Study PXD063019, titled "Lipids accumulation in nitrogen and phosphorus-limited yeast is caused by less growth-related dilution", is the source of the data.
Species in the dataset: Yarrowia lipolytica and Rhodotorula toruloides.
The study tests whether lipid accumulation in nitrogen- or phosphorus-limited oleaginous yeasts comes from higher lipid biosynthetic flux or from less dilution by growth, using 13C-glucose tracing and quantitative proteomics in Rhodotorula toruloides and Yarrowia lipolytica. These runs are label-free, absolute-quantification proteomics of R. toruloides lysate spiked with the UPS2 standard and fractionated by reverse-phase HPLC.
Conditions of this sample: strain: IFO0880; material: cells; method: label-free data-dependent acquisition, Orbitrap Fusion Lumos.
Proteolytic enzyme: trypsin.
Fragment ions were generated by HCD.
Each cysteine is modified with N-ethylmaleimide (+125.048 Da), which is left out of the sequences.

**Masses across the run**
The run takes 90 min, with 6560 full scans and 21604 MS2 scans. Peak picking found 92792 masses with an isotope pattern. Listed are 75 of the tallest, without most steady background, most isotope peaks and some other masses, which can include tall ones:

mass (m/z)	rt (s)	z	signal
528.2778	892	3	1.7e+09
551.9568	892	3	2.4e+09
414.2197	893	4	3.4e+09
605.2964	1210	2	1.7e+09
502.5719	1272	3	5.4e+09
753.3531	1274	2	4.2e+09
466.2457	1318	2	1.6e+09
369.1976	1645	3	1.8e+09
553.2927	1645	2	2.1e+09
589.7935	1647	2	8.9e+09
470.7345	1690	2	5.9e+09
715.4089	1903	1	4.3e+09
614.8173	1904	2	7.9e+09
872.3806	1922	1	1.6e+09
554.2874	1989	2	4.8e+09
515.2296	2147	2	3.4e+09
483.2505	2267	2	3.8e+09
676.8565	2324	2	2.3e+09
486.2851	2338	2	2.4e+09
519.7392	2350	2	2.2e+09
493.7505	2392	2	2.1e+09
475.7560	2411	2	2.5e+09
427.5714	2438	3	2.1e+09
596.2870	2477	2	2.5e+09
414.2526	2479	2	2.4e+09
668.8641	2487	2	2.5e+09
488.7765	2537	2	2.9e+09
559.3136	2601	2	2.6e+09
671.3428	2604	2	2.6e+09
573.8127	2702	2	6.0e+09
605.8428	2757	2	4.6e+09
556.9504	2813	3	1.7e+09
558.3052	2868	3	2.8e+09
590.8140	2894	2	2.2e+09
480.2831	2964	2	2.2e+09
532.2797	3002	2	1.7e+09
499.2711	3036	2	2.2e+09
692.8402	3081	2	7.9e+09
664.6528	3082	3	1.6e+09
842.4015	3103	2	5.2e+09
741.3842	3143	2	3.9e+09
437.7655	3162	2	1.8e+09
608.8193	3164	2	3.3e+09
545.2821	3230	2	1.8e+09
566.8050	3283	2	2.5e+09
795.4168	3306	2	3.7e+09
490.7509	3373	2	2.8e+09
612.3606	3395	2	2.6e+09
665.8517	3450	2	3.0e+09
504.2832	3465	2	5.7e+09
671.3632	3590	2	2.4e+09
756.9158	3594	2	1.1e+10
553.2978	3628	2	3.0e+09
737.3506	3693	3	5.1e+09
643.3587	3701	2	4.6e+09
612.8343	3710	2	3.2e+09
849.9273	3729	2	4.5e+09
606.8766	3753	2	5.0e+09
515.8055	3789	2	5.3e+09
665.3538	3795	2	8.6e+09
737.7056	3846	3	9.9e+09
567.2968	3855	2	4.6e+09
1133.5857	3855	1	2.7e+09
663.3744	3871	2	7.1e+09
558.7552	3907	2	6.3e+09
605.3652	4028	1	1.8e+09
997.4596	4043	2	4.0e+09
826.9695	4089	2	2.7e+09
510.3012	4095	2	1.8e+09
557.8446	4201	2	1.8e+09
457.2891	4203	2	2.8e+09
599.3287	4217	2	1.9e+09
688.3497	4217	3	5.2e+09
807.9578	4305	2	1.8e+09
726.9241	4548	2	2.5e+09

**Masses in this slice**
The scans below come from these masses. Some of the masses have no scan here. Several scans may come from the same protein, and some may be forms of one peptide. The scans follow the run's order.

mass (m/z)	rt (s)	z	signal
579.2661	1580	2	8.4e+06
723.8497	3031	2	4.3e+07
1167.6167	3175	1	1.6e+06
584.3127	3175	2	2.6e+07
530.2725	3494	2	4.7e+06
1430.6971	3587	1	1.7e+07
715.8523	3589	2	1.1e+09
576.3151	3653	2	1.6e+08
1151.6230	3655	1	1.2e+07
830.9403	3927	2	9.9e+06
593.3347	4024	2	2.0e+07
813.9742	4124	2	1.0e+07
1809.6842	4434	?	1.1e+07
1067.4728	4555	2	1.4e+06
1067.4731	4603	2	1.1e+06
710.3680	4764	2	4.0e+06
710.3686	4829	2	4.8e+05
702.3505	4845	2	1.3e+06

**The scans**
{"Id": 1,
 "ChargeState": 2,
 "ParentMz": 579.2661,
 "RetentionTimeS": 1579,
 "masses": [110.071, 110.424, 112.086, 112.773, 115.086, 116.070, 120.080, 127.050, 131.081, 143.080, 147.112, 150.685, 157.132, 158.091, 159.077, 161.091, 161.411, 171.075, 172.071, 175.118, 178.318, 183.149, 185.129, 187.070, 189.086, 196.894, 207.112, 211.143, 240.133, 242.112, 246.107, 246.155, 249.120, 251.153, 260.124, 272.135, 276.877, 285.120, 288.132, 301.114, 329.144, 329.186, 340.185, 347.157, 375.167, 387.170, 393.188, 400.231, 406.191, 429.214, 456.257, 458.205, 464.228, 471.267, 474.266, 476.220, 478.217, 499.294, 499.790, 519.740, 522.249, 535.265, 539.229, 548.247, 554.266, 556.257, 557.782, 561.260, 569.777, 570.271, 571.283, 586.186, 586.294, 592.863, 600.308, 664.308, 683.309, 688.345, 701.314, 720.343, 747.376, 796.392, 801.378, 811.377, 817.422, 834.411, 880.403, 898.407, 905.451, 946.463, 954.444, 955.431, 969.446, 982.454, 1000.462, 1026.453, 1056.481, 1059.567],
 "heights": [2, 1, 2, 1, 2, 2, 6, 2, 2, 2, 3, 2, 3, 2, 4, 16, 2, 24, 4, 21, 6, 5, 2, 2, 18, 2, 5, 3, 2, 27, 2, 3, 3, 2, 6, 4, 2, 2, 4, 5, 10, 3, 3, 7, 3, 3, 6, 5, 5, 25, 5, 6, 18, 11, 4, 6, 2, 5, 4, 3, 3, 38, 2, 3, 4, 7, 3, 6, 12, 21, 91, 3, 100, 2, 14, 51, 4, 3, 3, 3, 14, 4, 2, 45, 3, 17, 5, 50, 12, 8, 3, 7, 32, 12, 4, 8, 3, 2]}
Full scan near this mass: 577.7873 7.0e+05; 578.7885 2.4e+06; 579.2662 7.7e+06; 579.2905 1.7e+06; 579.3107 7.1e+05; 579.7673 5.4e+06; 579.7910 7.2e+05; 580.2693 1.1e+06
Candidate peptides:
#1 TSASFEAAM[Oxidation]AR (99%)
Protein: Ammonium-dependent carbamoyl phosphate synthetase (AAT19DRAFT_16681, A0A2T0A411)
Identified fragments: 175.118 (y1), 246.155 (y2), 393.188 (y3), 464.228 (y4), 535.265 (y5), 664.308 (y6), 811.377 (y7), 406.191 (y7^2+), 898.407 (y8), 969.446 (y9), 1056.481 (y10), 189.086 (b2), 260.124 (b3), 347.157 (b4), 158.091 (y1-NH3), 400.231 (y4-CH4SO), 471.267 (y5-CH4SO), 600.308 (y6-CH4SO), 747.376 (y7-CH4SO), 834.411 (y8-CH4SO), 880.403 (y8-H2O), 905.451 (y9-CH4SO), 519.740 (y10-H2O^2+), 171.075 (b2-H2O), 242.112 (b3-H2O), 329.144 (b4-H2O), 476.220 (b5-H2O), 161.091 (a2), 115.086 (int. AA-CO), 131.081 (int. SA-CO), 143.080 (int. AA), 159.077 (int. SA), 246.107 (int. SAS), 112.086 (R-NH3 immonium), 120.080 (F immonium)

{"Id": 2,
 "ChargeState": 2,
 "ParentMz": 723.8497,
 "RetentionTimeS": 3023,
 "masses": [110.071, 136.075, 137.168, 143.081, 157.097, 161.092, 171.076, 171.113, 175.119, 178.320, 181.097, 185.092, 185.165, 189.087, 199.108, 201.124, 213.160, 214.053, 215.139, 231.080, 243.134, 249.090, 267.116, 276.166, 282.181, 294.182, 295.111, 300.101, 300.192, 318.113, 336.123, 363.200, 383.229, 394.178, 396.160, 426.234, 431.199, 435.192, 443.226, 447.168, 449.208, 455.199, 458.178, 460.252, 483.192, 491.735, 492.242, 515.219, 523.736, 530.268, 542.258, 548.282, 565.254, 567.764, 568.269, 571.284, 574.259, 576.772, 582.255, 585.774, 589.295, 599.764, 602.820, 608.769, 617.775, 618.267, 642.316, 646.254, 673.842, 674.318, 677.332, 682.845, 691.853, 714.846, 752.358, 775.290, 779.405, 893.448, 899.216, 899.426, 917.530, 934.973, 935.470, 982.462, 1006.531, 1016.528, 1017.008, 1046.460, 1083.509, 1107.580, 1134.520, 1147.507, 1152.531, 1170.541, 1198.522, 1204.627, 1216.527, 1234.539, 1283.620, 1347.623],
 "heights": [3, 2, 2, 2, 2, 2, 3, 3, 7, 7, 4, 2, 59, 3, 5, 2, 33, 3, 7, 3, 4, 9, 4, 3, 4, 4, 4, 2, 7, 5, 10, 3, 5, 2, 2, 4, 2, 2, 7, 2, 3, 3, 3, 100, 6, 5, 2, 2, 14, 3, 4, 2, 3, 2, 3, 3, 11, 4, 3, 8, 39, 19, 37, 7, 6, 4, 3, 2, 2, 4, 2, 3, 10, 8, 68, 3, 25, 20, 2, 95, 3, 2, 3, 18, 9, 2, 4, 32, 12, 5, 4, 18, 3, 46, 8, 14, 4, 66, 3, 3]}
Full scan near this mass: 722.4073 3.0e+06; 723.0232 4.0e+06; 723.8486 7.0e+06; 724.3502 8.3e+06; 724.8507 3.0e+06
Candidate peptides:
#1 VLSTM[Oxidation]FYEPSTR (99%)
Protein: Ammonium-dependent carbamoyl phosphate synthetase (AAT19DRAFT_16681, A0A2T0A411)
Identified fragments: 175.119 (y1), 276.166 (y2), 363.200 (y3), 460.252 (y4), 589.295 (y5), 752.358 (y6), 899.426 (y7), 1046.460 (y8), 523.736 (y8^2+), 1147.507 (y9), 574.259 (y9^2+), 1234.539 (y10), 617.775 (y10^2+), 1347.623 (y11), 674.318 (y11^2+), 213.160 (b2), 300.192 (b3), 443.226 (y4-NH3), 571.284 (y5-H2O), 982.462 (y8-CH4SO), 491.735 (y8-CH4SO^2+), 515.219 (y8-NH3^2+), 1083.509 (y9-CH4SO), 542.258 (y9-CH4SO^2+), 565.254 (y9-H2O^2+), 1170.541 (y10-CH4SO), 1216.527 (y10-H2O), 585.774 (y10-CH4SO^2+), 608.769 (y10-H2O^2+), 1283.620 (y11-CH4SO), 642.316 (y11-CH4SO^2+), 282.181 (b3-H2O), 383.229 (b4-H2O), 530.268 (b5-H2O), 677.332 (b6-H2O), 185.165 (a2), 691.853 (p-CH4SO^2+), 714.846 (p-H2O^2+), 157.097 (int. PS-CO), 161.092 (int. ST-CO), 171.076 (int. ST-H2O), 185.092 (int. PS), 189.087 (int. ST), 201.124 (int. LS), 231.080 (int. TM[Oxidation]-H2O), 249.090 (int. TM[Oxidation]), 267.116 (int. M[Oxidation]F-CO), 295.111 (int. M[Oxidation]F), 318.113 (int. STM[Oxidation]-H2O), 336.123 (int. STM[Oxidation]), 396.160 (int. TM[Oxidation]F), 449.208 (int. LSTM[Oxidation]), 458.178 (int. M[Oxidation]FY), 483.192 (int. STM[Oxidation]F), 136.075 (Y immonium)

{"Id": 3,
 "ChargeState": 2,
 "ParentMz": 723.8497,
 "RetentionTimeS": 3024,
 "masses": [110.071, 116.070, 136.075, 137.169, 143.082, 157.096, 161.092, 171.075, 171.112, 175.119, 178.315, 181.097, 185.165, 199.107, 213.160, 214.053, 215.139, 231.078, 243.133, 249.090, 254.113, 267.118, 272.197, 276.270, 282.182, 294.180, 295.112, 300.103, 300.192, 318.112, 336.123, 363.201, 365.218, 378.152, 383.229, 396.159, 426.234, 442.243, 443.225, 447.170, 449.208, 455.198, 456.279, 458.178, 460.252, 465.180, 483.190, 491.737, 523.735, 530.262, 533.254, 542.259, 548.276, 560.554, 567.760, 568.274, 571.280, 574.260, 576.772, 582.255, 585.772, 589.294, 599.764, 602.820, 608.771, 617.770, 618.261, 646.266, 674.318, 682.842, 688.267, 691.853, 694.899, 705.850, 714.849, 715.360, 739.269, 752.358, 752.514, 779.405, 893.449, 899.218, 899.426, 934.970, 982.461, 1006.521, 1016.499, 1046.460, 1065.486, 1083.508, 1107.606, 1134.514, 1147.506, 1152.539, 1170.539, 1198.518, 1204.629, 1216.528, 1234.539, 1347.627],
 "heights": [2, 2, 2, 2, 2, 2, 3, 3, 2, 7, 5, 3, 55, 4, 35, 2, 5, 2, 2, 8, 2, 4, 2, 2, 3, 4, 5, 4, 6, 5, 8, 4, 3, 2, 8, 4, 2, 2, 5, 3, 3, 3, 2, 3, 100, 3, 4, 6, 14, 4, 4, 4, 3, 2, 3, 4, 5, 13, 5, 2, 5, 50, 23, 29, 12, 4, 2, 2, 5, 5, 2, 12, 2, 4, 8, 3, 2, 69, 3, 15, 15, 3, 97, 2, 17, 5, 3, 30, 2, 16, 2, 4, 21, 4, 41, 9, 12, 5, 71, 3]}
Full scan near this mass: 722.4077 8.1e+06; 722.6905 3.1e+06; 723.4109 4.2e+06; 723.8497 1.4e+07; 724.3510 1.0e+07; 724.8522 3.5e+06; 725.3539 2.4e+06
The same precursor as scan 2 and at about the same time. Recurring here: that scan's y8, y8^2+, y9, y9^2+, y10, y10^2+, y11 and y11^2+.
Candidate peptides:
#1 VLSTM[Oxidation]FYEPSTR (99%)
Protein: Ammonium-dependent carbamoyl phosphate synthetase (AAT19DRAFT_16681, A0A2T0A411)
Identified fragments: 175.119 (y1), 363.201 (y3), 460.252 (y4), 589.294 (y5), 752.358 (y6), 899.426 (y7), 1046.460 (y8), 523.735 (y8^2+), 1147.506 (y9), 574.260 (y9^2+), 1234.539 (y10), 617.770 (y10^2+), 1347.627 (y11), 674.318 (y11^2+), 213.160 (b2), 300.192 (b3), 548.276 (b5), 442.243 (y4-H2O), 443.225 (y4-NH3), 571.280 (y5-H2O), 982.461 (y8-CH4SO), 491.737 (y8-CH4SO^2+), 1083.508 (y9-CH4SO), 542.259 (y9-CH4SO^2+), 1170.539 (y10-CH4SO), 1216.528 (y10-H2O), 585.772 (y10-CH4SO^2+), 608.771 (y10-H2O^2+), 282.182 (b3-H2O), 383.229 (b4-H2O), 530.262 (b5-H2O), 185.165 (a2), 272.197 (a3), 691.853 (p-CH4SO^2+), 714.849 (p-H2O^2+), 231.078 (int. TM[Oxidation]-H2O), 249.090 (int. TM[Oxidation]), 267.118 (int. M[Oxidation]F-CO), 295.112 (int. M[Oxidation]F), 318.112 (int. STM[Oxidation]-H2O), 336.123 (int. STM[Oxidation]), 396.159 (int. TM[Oxidation]F), 449.208 (int. LSTM[Oxidation]), 458.178 (int. M[Oxidation]FY), 483.190 (int. STM[Oxidation]F), 136.075 (Y immonium)

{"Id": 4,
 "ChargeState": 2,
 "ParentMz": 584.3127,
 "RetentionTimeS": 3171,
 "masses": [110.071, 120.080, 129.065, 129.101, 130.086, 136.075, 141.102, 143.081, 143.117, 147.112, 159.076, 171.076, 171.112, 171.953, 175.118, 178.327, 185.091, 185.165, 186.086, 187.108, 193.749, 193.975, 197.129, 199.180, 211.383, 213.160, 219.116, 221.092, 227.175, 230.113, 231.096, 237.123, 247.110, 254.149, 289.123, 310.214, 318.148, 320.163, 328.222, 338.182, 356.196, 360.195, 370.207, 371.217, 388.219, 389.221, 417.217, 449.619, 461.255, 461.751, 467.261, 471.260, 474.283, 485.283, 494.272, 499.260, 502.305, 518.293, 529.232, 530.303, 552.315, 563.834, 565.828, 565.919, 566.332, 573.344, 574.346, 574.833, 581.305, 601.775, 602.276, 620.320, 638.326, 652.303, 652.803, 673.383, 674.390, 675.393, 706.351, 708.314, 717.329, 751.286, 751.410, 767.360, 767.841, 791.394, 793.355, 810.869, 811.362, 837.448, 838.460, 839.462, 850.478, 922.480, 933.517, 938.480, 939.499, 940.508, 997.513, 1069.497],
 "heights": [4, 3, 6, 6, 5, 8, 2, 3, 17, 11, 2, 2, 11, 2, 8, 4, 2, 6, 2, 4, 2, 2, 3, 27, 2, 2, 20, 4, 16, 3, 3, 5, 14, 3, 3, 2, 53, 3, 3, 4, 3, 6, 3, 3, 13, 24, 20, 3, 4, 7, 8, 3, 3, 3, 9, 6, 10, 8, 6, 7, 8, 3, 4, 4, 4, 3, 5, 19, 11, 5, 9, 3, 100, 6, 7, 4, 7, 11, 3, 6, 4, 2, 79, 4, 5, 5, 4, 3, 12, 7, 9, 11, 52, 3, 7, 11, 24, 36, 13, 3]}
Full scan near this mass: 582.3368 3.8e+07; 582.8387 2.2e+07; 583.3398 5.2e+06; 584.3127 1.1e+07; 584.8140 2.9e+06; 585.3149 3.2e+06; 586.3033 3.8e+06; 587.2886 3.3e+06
Candidate peptides:
#1 GIM[Oxidation]VLGSGVYR (99%)
Protein: Ammonium-dependent carbamoyl phosphate synthetase (AAT19DRAFT_16681, A0A2T0A411)
Identified fragments: 175.118 (y1), 338.182 (y2), 494.272 (y4), 581.305 (y5), 638.326 (y6), 751.410 (y7), 850.478 (y8), 997.513 (y9), 499.260 (y9^2+), 171.112 (b2), 318.148 (b3), 417.217 (b4), 530.303 (b5), 620.320 (y6-H2O), 933.517 (y9-CH4SO), 467.261 (y9-CH4SO^2+), 254.149 (b3-CH4SO), 143.117 (a2), 389.221 (a4), 502.305 (a5), 552.315 (p-CH4SO^2+), 185.165 (int. VL-CO), 213.160 (int. VL), 219.116 (int. M[Oxidation]V-CO), 247.110 (int. M[Oxidation]V), 320.163 (int. GVY), 360.195 (int. IM[Oxidation]V), 136.075 (Y immonium)

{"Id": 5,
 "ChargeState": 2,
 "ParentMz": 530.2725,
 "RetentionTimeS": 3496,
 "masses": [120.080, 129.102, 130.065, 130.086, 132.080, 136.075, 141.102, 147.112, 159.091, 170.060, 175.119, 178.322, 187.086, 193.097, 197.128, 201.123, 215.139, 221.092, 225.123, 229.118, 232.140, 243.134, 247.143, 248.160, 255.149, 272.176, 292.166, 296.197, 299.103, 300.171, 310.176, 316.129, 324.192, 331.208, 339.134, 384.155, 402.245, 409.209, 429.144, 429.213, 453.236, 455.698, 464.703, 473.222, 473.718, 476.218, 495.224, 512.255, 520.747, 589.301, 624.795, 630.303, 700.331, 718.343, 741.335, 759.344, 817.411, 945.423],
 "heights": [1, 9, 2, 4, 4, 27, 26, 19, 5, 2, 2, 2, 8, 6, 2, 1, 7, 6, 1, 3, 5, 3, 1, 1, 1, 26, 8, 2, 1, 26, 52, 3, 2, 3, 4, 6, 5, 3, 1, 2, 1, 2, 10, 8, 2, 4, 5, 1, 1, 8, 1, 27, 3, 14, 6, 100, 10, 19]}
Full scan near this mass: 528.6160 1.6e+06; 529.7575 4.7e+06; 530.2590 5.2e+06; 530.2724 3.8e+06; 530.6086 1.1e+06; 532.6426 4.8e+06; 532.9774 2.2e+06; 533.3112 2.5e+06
Candidate peptides:
#1 ELVELCTK (99%)
Protein: Ammonium-dependent carbamoyl phosphate synthetase (AAT19DRAFT_16681, A0A2T0A411)
Identified fragments: 147.112 (y1), 248.160 (y2), 476.218 (y3), 589.301 (y4), 718.343 (y5), 817.411 (y6), 409.209 (y6^2+), 243.134 (b2), 129.102 (y1-H2O), 130.086 (y1-NH3), 700.331 (y5-H2O), 225.123 (b2-H2O), 324.192 (b3-H2O), 453.236 (b4-H2O), 215.139 (a2)

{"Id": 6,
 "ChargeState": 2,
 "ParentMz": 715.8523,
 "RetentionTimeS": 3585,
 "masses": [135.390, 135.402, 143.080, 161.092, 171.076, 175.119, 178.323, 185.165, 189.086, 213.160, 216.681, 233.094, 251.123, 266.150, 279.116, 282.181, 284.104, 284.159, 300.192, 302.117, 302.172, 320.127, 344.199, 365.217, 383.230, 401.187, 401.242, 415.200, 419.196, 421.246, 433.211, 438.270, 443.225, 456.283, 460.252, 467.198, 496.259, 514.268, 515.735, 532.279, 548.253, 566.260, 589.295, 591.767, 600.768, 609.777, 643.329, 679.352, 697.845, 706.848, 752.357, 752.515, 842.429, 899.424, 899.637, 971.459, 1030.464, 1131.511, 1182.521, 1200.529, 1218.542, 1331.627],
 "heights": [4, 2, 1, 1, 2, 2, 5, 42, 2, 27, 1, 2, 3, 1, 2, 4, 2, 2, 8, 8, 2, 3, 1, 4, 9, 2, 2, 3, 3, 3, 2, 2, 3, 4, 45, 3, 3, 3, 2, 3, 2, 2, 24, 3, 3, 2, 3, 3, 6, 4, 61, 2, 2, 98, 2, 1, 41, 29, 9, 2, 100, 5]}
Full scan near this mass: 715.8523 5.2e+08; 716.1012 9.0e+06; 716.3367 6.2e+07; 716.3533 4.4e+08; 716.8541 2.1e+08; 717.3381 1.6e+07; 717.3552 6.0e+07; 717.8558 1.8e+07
Against scan 2, this peptide measures about 15.99 Da lighter. Recurring here: scan 2's b2, b3, y1, y4, y5, y6 and y7. Moved by the same mass, divided by the ion's charge: scan 2's y8 to 1030.464, y8^2+ to 515.735, y9 to 1131.511, y9^2+ to 566.260, y10 to 1218.542.
Candidate peptides:
#1 VLSTMFYEPSTR (99%)
Protein: Ammonium-dependent carbamoyl phosphate synthetase (AAT19DRAFT_16681, A0A2T0A411)
Identified fragments: 175.119 (y1), 460.252 (y4), 589.295 (y5), 752.357 (y6), 899.424 (y7), 1030.464 (y8), 515.735 (y8^2+), 1131.511 (y9), 566.260 (y9^2+), 1218.542 (y10), 609.777 (y10^2+), 1331.627 (y11), 213.160 (b2), 300.192 (b3), 401.242 (b4), 532.279 (b5), 679.352 (b6), 971.459 (b8), 443.225 (y4-NH3), 1200.529 (y10-H2O), 600.768 (y10-H2O^2+), 282.181 (b3-H2O), 383.230 (b4-H2O), 514.268 (b5-H2O), 185.165 (a2), 706.848 (p-H2O^2+), 161.092 (int. ST-CO), 171.076 (int. ST-H2O), 189.086 (int. ST), 233.094 (int. TM), 251.123 (int. MF-CO), 279.116 (int. MF), 284.159 (int. LST-H2O), 302.117 (int. STM-H2O), 302.172 (int. LST), 320.127 (int. STM), 433.211 (int. LSTM), 467.198 (int. STMF)

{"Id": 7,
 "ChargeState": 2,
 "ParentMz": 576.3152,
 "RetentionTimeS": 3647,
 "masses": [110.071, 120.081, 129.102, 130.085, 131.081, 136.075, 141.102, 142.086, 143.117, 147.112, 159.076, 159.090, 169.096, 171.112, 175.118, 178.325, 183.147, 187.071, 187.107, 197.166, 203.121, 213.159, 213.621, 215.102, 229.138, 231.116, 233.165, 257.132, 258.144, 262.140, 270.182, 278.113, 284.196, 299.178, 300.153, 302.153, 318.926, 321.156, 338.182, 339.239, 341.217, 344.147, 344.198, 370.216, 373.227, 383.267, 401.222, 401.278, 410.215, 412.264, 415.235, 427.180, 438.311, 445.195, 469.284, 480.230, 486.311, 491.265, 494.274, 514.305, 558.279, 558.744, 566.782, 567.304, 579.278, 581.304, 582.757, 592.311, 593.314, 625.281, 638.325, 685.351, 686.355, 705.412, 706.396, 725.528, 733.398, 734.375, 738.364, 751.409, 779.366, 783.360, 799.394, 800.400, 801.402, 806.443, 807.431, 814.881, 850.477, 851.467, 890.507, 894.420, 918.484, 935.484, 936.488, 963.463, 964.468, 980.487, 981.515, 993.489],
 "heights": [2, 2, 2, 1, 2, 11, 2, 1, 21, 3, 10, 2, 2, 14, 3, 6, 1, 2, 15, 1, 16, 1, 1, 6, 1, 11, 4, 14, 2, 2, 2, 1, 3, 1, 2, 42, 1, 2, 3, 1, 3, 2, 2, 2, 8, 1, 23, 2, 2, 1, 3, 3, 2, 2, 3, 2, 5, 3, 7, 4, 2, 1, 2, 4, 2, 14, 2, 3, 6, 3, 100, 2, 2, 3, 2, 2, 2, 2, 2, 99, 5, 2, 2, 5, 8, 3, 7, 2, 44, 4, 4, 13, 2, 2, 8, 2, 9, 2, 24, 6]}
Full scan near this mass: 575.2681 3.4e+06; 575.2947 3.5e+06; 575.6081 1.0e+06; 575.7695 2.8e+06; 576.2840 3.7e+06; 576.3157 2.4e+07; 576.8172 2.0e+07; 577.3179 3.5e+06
Against scan 4, this peptide measures about 15.99 Da lighter. The peaks in common include that scan's b2, y1, y2, y4, y5, y6, y7 and y8. Moved by the same mass, divided by the ion's charge: scan 4's b3 to 302.153, b4 to 401.222, b5 to 514.305, y9 to 981.515, y9^2+ to 491.265.
Candidate peptides:
#1 GIMVLGSGVYR (99%)
Protein: Ammonium-dependent carbamoyl phosphate synthetase (AAT19DRAFT_16681, A0A2T0A411)
Identified fragments: 175.118 (y1), 338.182 (y2), 494.274 (y4), 581.304 (y5), 638.325 (y6), 751.409 (y7), 850.477 (y8), 981.515 (y9), 491.265 (y9^2+), 171.112 (b2), 302.153 (b3), 401.222 (b4), 514.305 (b5), 321.156 (y2-NH3), 733.398 (y7-H2O), 734.375 (y7-NH3), 143.117 (a2), 373.227 (a4), 486.311 (a5), 203.121 (int. MV-CO), 213.159 (int. VL), 231.116 (int. MV), 258.144 (int. LGS), 270.182 (int. VLG), 344.198 (int. IMV), 136.075 (Y immonium)

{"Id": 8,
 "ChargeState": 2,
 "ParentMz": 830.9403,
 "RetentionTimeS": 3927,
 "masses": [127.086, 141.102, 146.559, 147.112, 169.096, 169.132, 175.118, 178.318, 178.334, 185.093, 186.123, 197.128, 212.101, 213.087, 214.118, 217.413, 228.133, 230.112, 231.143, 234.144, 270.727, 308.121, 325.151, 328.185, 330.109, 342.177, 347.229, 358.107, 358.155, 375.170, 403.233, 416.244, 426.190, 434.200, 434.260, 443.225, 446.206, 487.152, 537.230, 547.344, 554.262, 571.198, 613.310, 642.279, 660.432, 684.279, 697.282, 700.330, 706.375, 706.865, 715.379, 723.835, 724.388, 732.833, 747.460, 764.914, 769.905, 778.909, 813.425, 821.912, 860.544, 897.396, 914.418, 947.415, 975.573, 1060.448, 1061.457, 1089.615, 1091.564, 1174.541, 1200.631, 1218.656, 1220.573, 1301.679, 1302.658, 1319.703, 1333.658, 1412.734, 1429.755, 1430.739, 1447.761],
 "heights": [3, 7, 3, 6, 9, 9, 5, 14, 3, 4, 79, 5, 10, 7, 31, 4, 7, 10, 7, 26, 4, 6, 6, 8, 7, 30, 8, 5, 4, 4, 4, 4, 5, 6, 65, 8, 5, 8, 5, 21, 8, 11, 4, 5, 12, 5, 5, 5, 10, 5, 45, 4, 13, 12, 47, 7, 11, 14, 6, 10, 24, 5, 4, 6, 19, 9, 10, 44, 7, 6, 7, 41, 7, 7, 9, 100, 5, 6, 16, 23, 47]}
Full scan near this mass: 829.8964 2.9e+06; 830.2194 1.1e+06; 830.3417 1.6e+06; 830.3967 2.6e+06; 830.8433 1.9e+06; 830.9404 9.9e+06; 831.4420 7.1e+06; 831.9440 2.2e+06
Candidate peptides:
#1 NVQTENDISLISLSK (99%)
Protein: Ammonium-dependent carbamoyl phosphate synthetase (AAT19DRAFT_16681, A0A2T0A411)
Identified fragments: 147.112 (y1), 234.144 (y2), 347.229 (y3), 434.260 (y4), 547.344 (y5), 660.432 (y6), 747.460 (y7), 860.544 (y8), 975.573 (y9), 1089.615 (y10), 1218.656 (y11), 1319.703 (y12), 1447.761 (y13), 724.388 (y13^2+), 214.118 (b2), 342.177 (b3), 443.225 (b4), 914.418 (b8), 1301.679 (y12-H2O), 1429.755 (y13-H2O), 1430.739 (y13-NH3), 715.379 (y13-H2O^2+), 764.914 (y14-H2O^2+), 325.151 (b3-NH3), 554.262 (b5-H2O), 897.396 (b8-NH3), 186.123 (a2), 212.101 (int. QT-H2O), 228.133 (int. VQ), 230.112 (int. QT)

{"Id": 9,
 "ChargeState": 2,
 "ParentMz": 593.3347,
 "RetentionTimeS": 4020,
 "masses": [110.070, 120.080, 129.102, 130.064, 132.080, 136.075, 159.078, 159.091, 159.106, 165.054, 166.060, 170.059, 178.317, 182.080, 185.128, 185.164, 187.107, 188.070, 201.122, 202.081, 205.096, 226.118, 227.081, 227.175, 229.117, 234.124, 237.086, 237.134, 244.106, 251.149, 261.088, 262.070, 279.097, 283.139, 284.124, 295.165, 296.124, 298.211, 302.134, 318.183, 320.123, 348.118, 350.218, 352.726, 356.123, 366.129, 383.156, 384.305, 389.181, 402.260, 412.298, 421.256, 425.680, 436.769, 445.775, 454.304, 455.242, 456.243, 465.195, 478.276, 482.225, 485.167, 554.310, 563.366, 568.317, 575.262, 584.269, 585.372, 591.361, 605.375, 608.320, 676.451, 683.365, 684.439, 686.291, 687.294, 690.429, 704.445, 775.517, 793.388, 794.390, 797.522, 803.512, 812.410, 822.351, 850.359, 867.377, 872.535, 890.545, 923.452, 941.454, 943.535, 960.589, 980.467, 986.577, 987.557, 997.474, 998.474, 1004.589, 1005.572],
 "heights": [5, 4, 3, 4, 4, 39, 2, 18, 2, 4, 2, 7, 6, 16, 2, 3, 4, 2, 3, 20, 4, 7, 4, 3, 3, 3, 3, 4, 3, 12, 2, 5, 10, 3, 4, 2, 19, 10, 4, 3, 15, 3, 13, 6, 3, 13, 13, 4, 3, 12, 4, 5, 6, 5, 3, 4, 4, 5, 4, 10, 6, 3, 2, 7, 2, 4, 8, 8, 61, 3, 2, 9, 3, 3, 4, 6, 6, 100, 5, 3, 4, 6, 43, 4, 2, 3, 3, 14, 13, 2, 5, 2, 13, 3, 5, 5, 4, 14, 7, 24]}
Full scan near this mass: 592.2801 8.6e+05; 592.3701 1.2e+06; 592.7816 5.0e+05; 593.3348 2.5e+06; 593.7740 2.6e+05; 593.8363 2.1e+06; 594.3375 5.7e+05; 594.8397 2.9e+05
Candidate peptides:
#1 IHVAGLIVSNY (99%)
Protein: Ammonium-dependent carbamoyl phosphate synthetase (AAT19DRAFT_16681, A0A2T0A411)
Identified fragments: 182.080 (y1), 296.124 (y2), 383.156 (y3), 482.225 (y4), 251.149 (b2), 350.218 (b3), 421.256 (b4), 478.276 (b5), 591.361 (b6), 704.445 (b7), 352.726 (b7^2+), 803.512 (b8), 402.260 (b8^2+), 890.545 (b9), 445.775 (b9^2+), 1004.589 (b10), 279.097 (y2-NH3), 366.129 (y3-NH3), 465.195 (y4-NH3), 872.535 (b9-H2O), 436.769 (b9-H2O^2+), 986.577 (b10-H2O), 987.557 (b10-NH3), 563.366 (a6), 676.451 (a7), 775.517 (a8), 187.107 (int. VS), 202.081 (int. SN), 227.175 (int. LI), 237.134 (int. HV), 110.070 (H immonium), 136.075 (Y immonium)

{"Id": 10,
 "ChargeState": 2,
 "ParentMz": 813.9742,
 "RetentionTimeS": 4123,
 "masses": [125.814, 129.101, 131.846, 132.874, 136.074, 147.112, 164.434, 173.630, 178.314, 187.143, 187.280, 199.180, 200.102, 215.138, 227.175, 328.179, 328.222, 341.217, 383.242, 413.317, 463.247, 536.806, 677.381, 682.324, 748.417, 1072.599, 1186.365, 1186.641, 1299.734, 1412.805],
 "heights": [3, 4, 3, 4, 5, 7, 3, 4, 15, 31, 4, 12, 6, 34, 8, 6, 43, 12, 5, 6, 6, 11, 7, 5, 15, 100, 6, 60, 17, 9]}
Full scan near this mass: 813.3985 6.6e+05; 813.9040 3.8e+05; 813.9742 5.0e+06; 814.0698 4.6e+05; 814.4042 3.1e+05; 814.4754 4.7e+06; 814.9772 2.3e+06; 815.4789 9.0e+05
Candidate peptides:
#1 TILINPNIATIQTSK (99%)
Protein: a variant or close relative of Ammonium-dependent carbamoyl phosphate synthetase (AAT19DRAFT_16681, A0A2T0A411)
Identified fragments: 147.112 (y1), 463.247 (y4), 677.381 (y6), 748.417 (y7), 1072.599 (y10), 536.806 (y10^2+), 1186.641 (y11), 1299.734 (y12), 1412.805 (y13), 215.138 (b2), 328.222 (b3), 129.101 (y1-H2O), 187.143 (a2), 199.180 (int. IL-CO), 227.175 (int. IL), 341.217 (int. LIN)

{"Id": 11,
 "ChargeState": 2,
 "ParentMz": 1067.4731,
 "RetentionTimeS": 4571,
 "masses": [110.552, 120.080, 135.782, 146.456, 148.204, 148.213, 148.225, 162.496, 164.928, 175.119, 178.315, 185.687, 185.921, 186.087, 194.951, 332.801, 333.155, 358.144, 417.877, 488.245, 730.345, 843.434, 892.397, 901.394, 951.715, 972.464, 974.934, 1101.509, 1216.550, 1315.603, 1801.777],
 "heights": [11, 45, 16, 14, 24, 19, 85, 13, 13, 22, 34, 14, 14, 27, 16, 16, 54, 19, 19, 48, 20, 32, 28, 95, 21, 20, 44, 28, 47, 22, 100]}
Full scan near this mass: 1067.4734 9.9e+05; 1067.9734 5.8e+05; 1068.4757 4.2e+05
Candidate peptides:
#1 NAFPMEEVDEELQNPTDR (99%)
Protein: Ammonium-dependent carbamoyl phosphate synthetase (AAT19DRAFT_16681, A0A2T0A411)
Identified fragments: 175.119 (y1), 488.245 (y4), 730.345 (y6), 843.434 (y7), 972.464 (y8), 1101.509 (y9), 1216.550 (y10), 1315.603 (y11), 1801.777 (y15), 901.394 (y15^2+), 974.934 (y16^2+), 186.087 (b2), 333.155 (b3), 892.397 (y15-H2O^2+), 358.144 (int. PME), 120.080 (F immonium)

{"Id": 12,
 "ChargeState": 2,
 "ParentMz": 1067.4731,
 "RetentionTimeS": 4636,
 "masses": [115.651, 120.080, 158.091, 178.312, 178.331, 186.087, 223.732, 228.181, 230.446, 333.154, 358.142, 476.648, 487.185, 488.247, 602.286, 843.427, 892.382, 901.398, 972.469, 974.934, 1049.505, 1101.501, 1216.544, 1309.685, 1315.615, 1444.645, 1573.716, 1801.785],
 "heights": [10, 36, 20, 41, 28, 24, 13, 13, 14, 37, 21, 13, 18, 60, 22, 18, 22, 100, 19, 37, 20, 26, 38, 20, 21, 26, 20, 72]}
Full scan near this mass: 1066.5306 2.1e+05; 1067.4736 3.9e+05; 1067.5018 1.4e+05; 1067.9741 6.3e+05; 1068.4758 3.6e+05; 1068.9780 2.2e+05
The same precursor as scan 11. Recurring here: scan 11's y7, y8, y9, y10, y11, y15, y15^2+ and y16^2+.
Candidate peptides:
#1 NAFPMEEVDEELQNPTDR (99%)
Protein: Ammonium-dependent carbamoyl phosphate synthetase (AAT19DRAFT_16681, A0A2T0A411)
Identified fragments: 488.247 (y4), 602.286 (y5), 843.427 (y7), 972.469 (y8), 1101.501 (y9), 1216.544 (y10), 1315.615 (y11), 1444.645 (y12), 1573.716 (y13), 1801.785 (y15), 901.398 (y15^2+), 974.934 (y16^2+), 186.087 (b2), 333.154 (b3), 892.382 (y15-H2O^2+), 158.091 (a2), 358.142 (int. PME), 487.185 (int. PMEE), 120.080 (F immonium)

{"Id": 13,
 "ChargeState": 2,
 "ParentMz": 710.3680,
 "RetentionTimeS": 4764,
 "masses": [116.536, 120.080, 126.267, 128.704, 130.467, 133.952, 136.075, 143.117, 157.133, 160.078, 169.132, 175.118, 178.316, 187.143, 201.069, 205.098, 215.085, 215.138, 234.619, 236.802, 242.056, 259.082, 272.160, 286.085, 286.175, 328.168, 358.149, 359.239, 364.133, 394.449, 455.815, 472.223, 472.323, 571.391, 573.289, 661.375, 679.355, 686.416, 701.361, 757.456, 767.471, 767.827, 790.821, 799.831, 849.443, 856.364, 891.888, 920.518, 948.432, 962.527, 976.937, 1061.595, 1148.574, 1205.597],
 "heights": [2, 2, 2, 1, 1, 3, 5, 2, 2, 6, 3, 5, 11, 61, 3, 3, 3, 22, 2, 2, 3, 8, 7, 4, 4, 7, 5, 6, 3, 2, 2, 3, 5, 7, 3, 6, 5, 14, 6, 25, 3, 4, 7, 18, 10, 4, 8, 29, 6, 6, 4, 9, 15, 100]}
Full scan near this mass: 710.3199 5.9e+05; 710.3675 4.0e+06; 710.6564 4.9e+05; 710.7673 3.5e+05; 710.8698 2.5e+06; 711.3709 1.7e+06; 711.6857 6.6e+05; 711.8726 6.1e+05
Candidate peptides:
#1 TLGCYADVIALR (99%)
Protein: Ammonium-dependent carbamoyl phosphate synthetase (AAT19DRAFT_16681, A0A2T0A411)
Identified fragments: 175.118 (y1), 359.239 (y3), 472.323 (y4), 571.391 (y5), 686.416 (y6), 757.456 (y7), 920.518 (y8), 1148.574 (y9), 1205.597 (y10), 215.138 (b2), 272.160 (b3), 187.143 (a2), 701.361 (p-H2O^2+), 286.085 (int. GC), 136.075 (Y immonium)

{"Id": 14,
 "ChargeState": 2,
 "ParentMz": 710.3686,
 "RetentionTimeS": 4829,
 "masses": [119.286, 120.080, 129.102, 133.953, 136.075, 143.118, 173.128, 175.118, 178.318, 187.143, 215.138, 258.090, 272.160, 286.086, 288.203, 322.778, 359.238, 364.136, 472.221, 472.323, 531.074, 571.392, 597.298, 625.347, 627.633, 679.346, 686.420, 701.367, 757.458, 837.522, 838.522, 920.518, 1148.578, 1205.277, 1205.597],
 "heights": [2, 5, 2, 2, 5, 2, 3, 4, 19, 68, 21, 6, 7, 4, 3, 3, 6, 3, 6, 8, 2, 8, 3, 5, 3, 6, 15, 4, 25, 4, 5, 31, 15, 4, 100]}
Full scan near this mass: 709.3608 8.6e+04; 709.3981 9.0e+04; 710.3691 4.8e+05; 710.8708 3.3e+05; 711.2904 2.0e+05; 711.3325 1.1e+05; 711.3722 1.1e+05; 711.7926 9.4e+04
The same precursor as scan 13. Recurring here: that scan's y3, y4, y5, y6, y7, y8, y9 and y10.
Candidate peptides:
#1 TLGCYADVIALR (99%)
Protein: Ammonium-dependent carbamoyl phosphate synthetase (AAT19DRAFT_16681, A0A2T0A411)
Identified fragments: 175.118 (y1), 288.203 (y2), 359.238 (y3), 472.323 (y4), 571.392 (y5), 686.420 (y6), 757.458 (y7), 920.518 (y8), 1148.578 (y9), 1205.597 (y10), 215.138 (b2), 272.160 (b3), 187.143 (a2), 701.367 (p-H2O^2+), 258.090 (int. GC-CO), 286.086 (int. GC), 136.075 (Y immonium)

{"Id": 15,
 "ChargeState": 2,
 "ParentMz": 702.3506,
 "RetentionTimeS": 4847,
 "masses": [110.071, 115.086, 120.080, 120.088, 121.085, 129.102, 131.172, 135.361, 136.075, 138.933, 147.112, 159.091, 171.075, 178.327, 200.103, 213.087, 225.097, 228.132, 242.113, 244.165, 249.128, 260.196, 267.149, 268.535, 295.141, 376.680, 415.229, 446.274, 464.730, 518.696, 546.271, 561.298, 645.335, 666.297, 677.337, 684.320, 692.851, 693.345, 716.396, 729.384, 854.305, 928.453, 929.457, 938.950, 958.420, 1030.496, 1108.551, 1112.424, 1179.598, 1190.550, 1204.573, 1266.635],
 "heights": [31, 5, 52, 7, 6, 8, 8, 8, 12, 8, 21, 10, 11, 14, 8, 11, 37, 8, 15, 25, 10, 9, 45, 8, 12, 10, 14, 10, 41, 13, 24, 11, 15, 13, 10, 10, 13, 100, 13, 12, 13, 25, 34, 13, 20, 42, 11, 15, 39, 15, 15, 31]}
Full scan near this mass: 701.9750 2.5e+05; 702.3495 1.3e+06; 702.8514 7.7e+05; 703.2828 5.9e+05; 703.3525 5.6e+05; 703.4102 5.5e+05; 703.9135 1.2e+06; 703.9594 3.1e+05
Candidate peptides:
#1 HSAFSELADWLK (99%)
Protein: Ammonium-dependent carbamoyl phosphate synthetase (AAT19DRAFT_16681, A0A2T0A411)
Identified fragments: 147.112 (y1), 260.196 (y2), 446.274 (y3), 561.298 (y4), 1179.598 (y10), 1266.635 (y11), 225.097 (b2), 958.420 (b9), 129.102 (y1-H2O), 546.271 (y9-NH3^2+), 693.345 (p-H2O^2+), 110.071 (H immonium), 120.080 (F immonium), 159.091 (W immonium), 121.085 (F immonium iso1)

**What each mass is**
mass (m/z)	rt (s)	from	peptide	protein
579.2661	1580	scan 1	TSASFEAAM[Oxidation]AR	Ammonium-dependent carbamoyl phosphate synthetase (A0A2T0A411)
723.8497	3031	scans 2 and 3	VLSTM[Oxidation]FYEPSTR	Ammonium-dependent carbamoyl phosphate synthetase (A0A2T0A411)
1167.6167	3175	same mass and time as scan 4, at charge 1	GIM[Oxidation]VLGSGVYR	Ammonium-dependent carbamoyl phosphate synthetase (A0A2T0A411)
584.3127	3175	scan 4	GIM[Oxidation]VLGSGVYR	Ammonium-dependent carbamoyl phosphate synthetase (A0A2T0A411)
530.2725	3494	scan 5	ELVELCTK	Ammonium-dependent carbamoyl phosphate synthetase (A0A2T0A411)
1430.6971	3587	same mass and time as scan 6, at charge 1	VLSTMFYEPSTR	Ammonium-dependent carbamoyl phosphate synthetase (A0A2T0A411)
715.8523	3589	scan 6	VLSTMFYEPSTR	Ammonium-dependent carbamoyl phosphate synthetase (A0A2T0A411)
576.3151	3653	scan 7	GIMVLGSGVYR	Ammonium-dependent carbamoyl phosphate synthetase (A0A2T0A411)
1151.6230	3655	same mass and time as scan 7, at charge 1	GIMVLGSGVYR	Ammonium-dependent carbamoyl phosphate synthetase (A0A2T0A411)
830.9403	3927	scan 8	NVQTENDISLISLSK	Ammonium-dependent carbamoyl phosphate synthetase (A0A2T0A411)
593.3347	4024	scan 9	IHVAGLIVSNY	Ammonium-dependent carbamoyl phosphate synthetase (A0A2T0A411)
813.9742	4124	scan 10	TILINPNIATIQTSK	a variant or close relative of Ammonium-dependent carbamoyl phosphate synthetase (A0A2T0A411)
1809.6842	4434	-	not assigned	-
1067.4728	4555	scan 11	NAFPMEEVDEELQNPTDR	Ammonium-dependent carbamoyl phosphate synthetase (A0A2T0A411)
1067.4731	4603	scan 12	NAFPMEEVDEELQNPTDR	Ammonium-dependent carbamoyl phosphate synthetase (A0A2T0A411)
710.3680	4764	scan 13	TLGCYADVIALR	Ammonium-dependent carbamoyl phosphate synthetase (A0A2T0A411)
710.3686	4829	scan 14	TLGCYADVIALR	Ammonium-dependent carbamoyl phosphate synthetase (A0A2T0A411)
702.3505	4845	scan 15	HSAFSELADWLK	Ammonium-dependent carbamoyl phosphate synthetase (A0A2T0A411)

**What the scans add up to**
- Scans 1, 2, 3, 4, 5, 6, 7, 8, 9, 10, 11, 12, 13, 14 and 15: 10 peptides of Ammonium-dependent carbamoyl phosphate synthetase (AAT19DRAFT_16681, A0A2T0A411) or of its close relatives.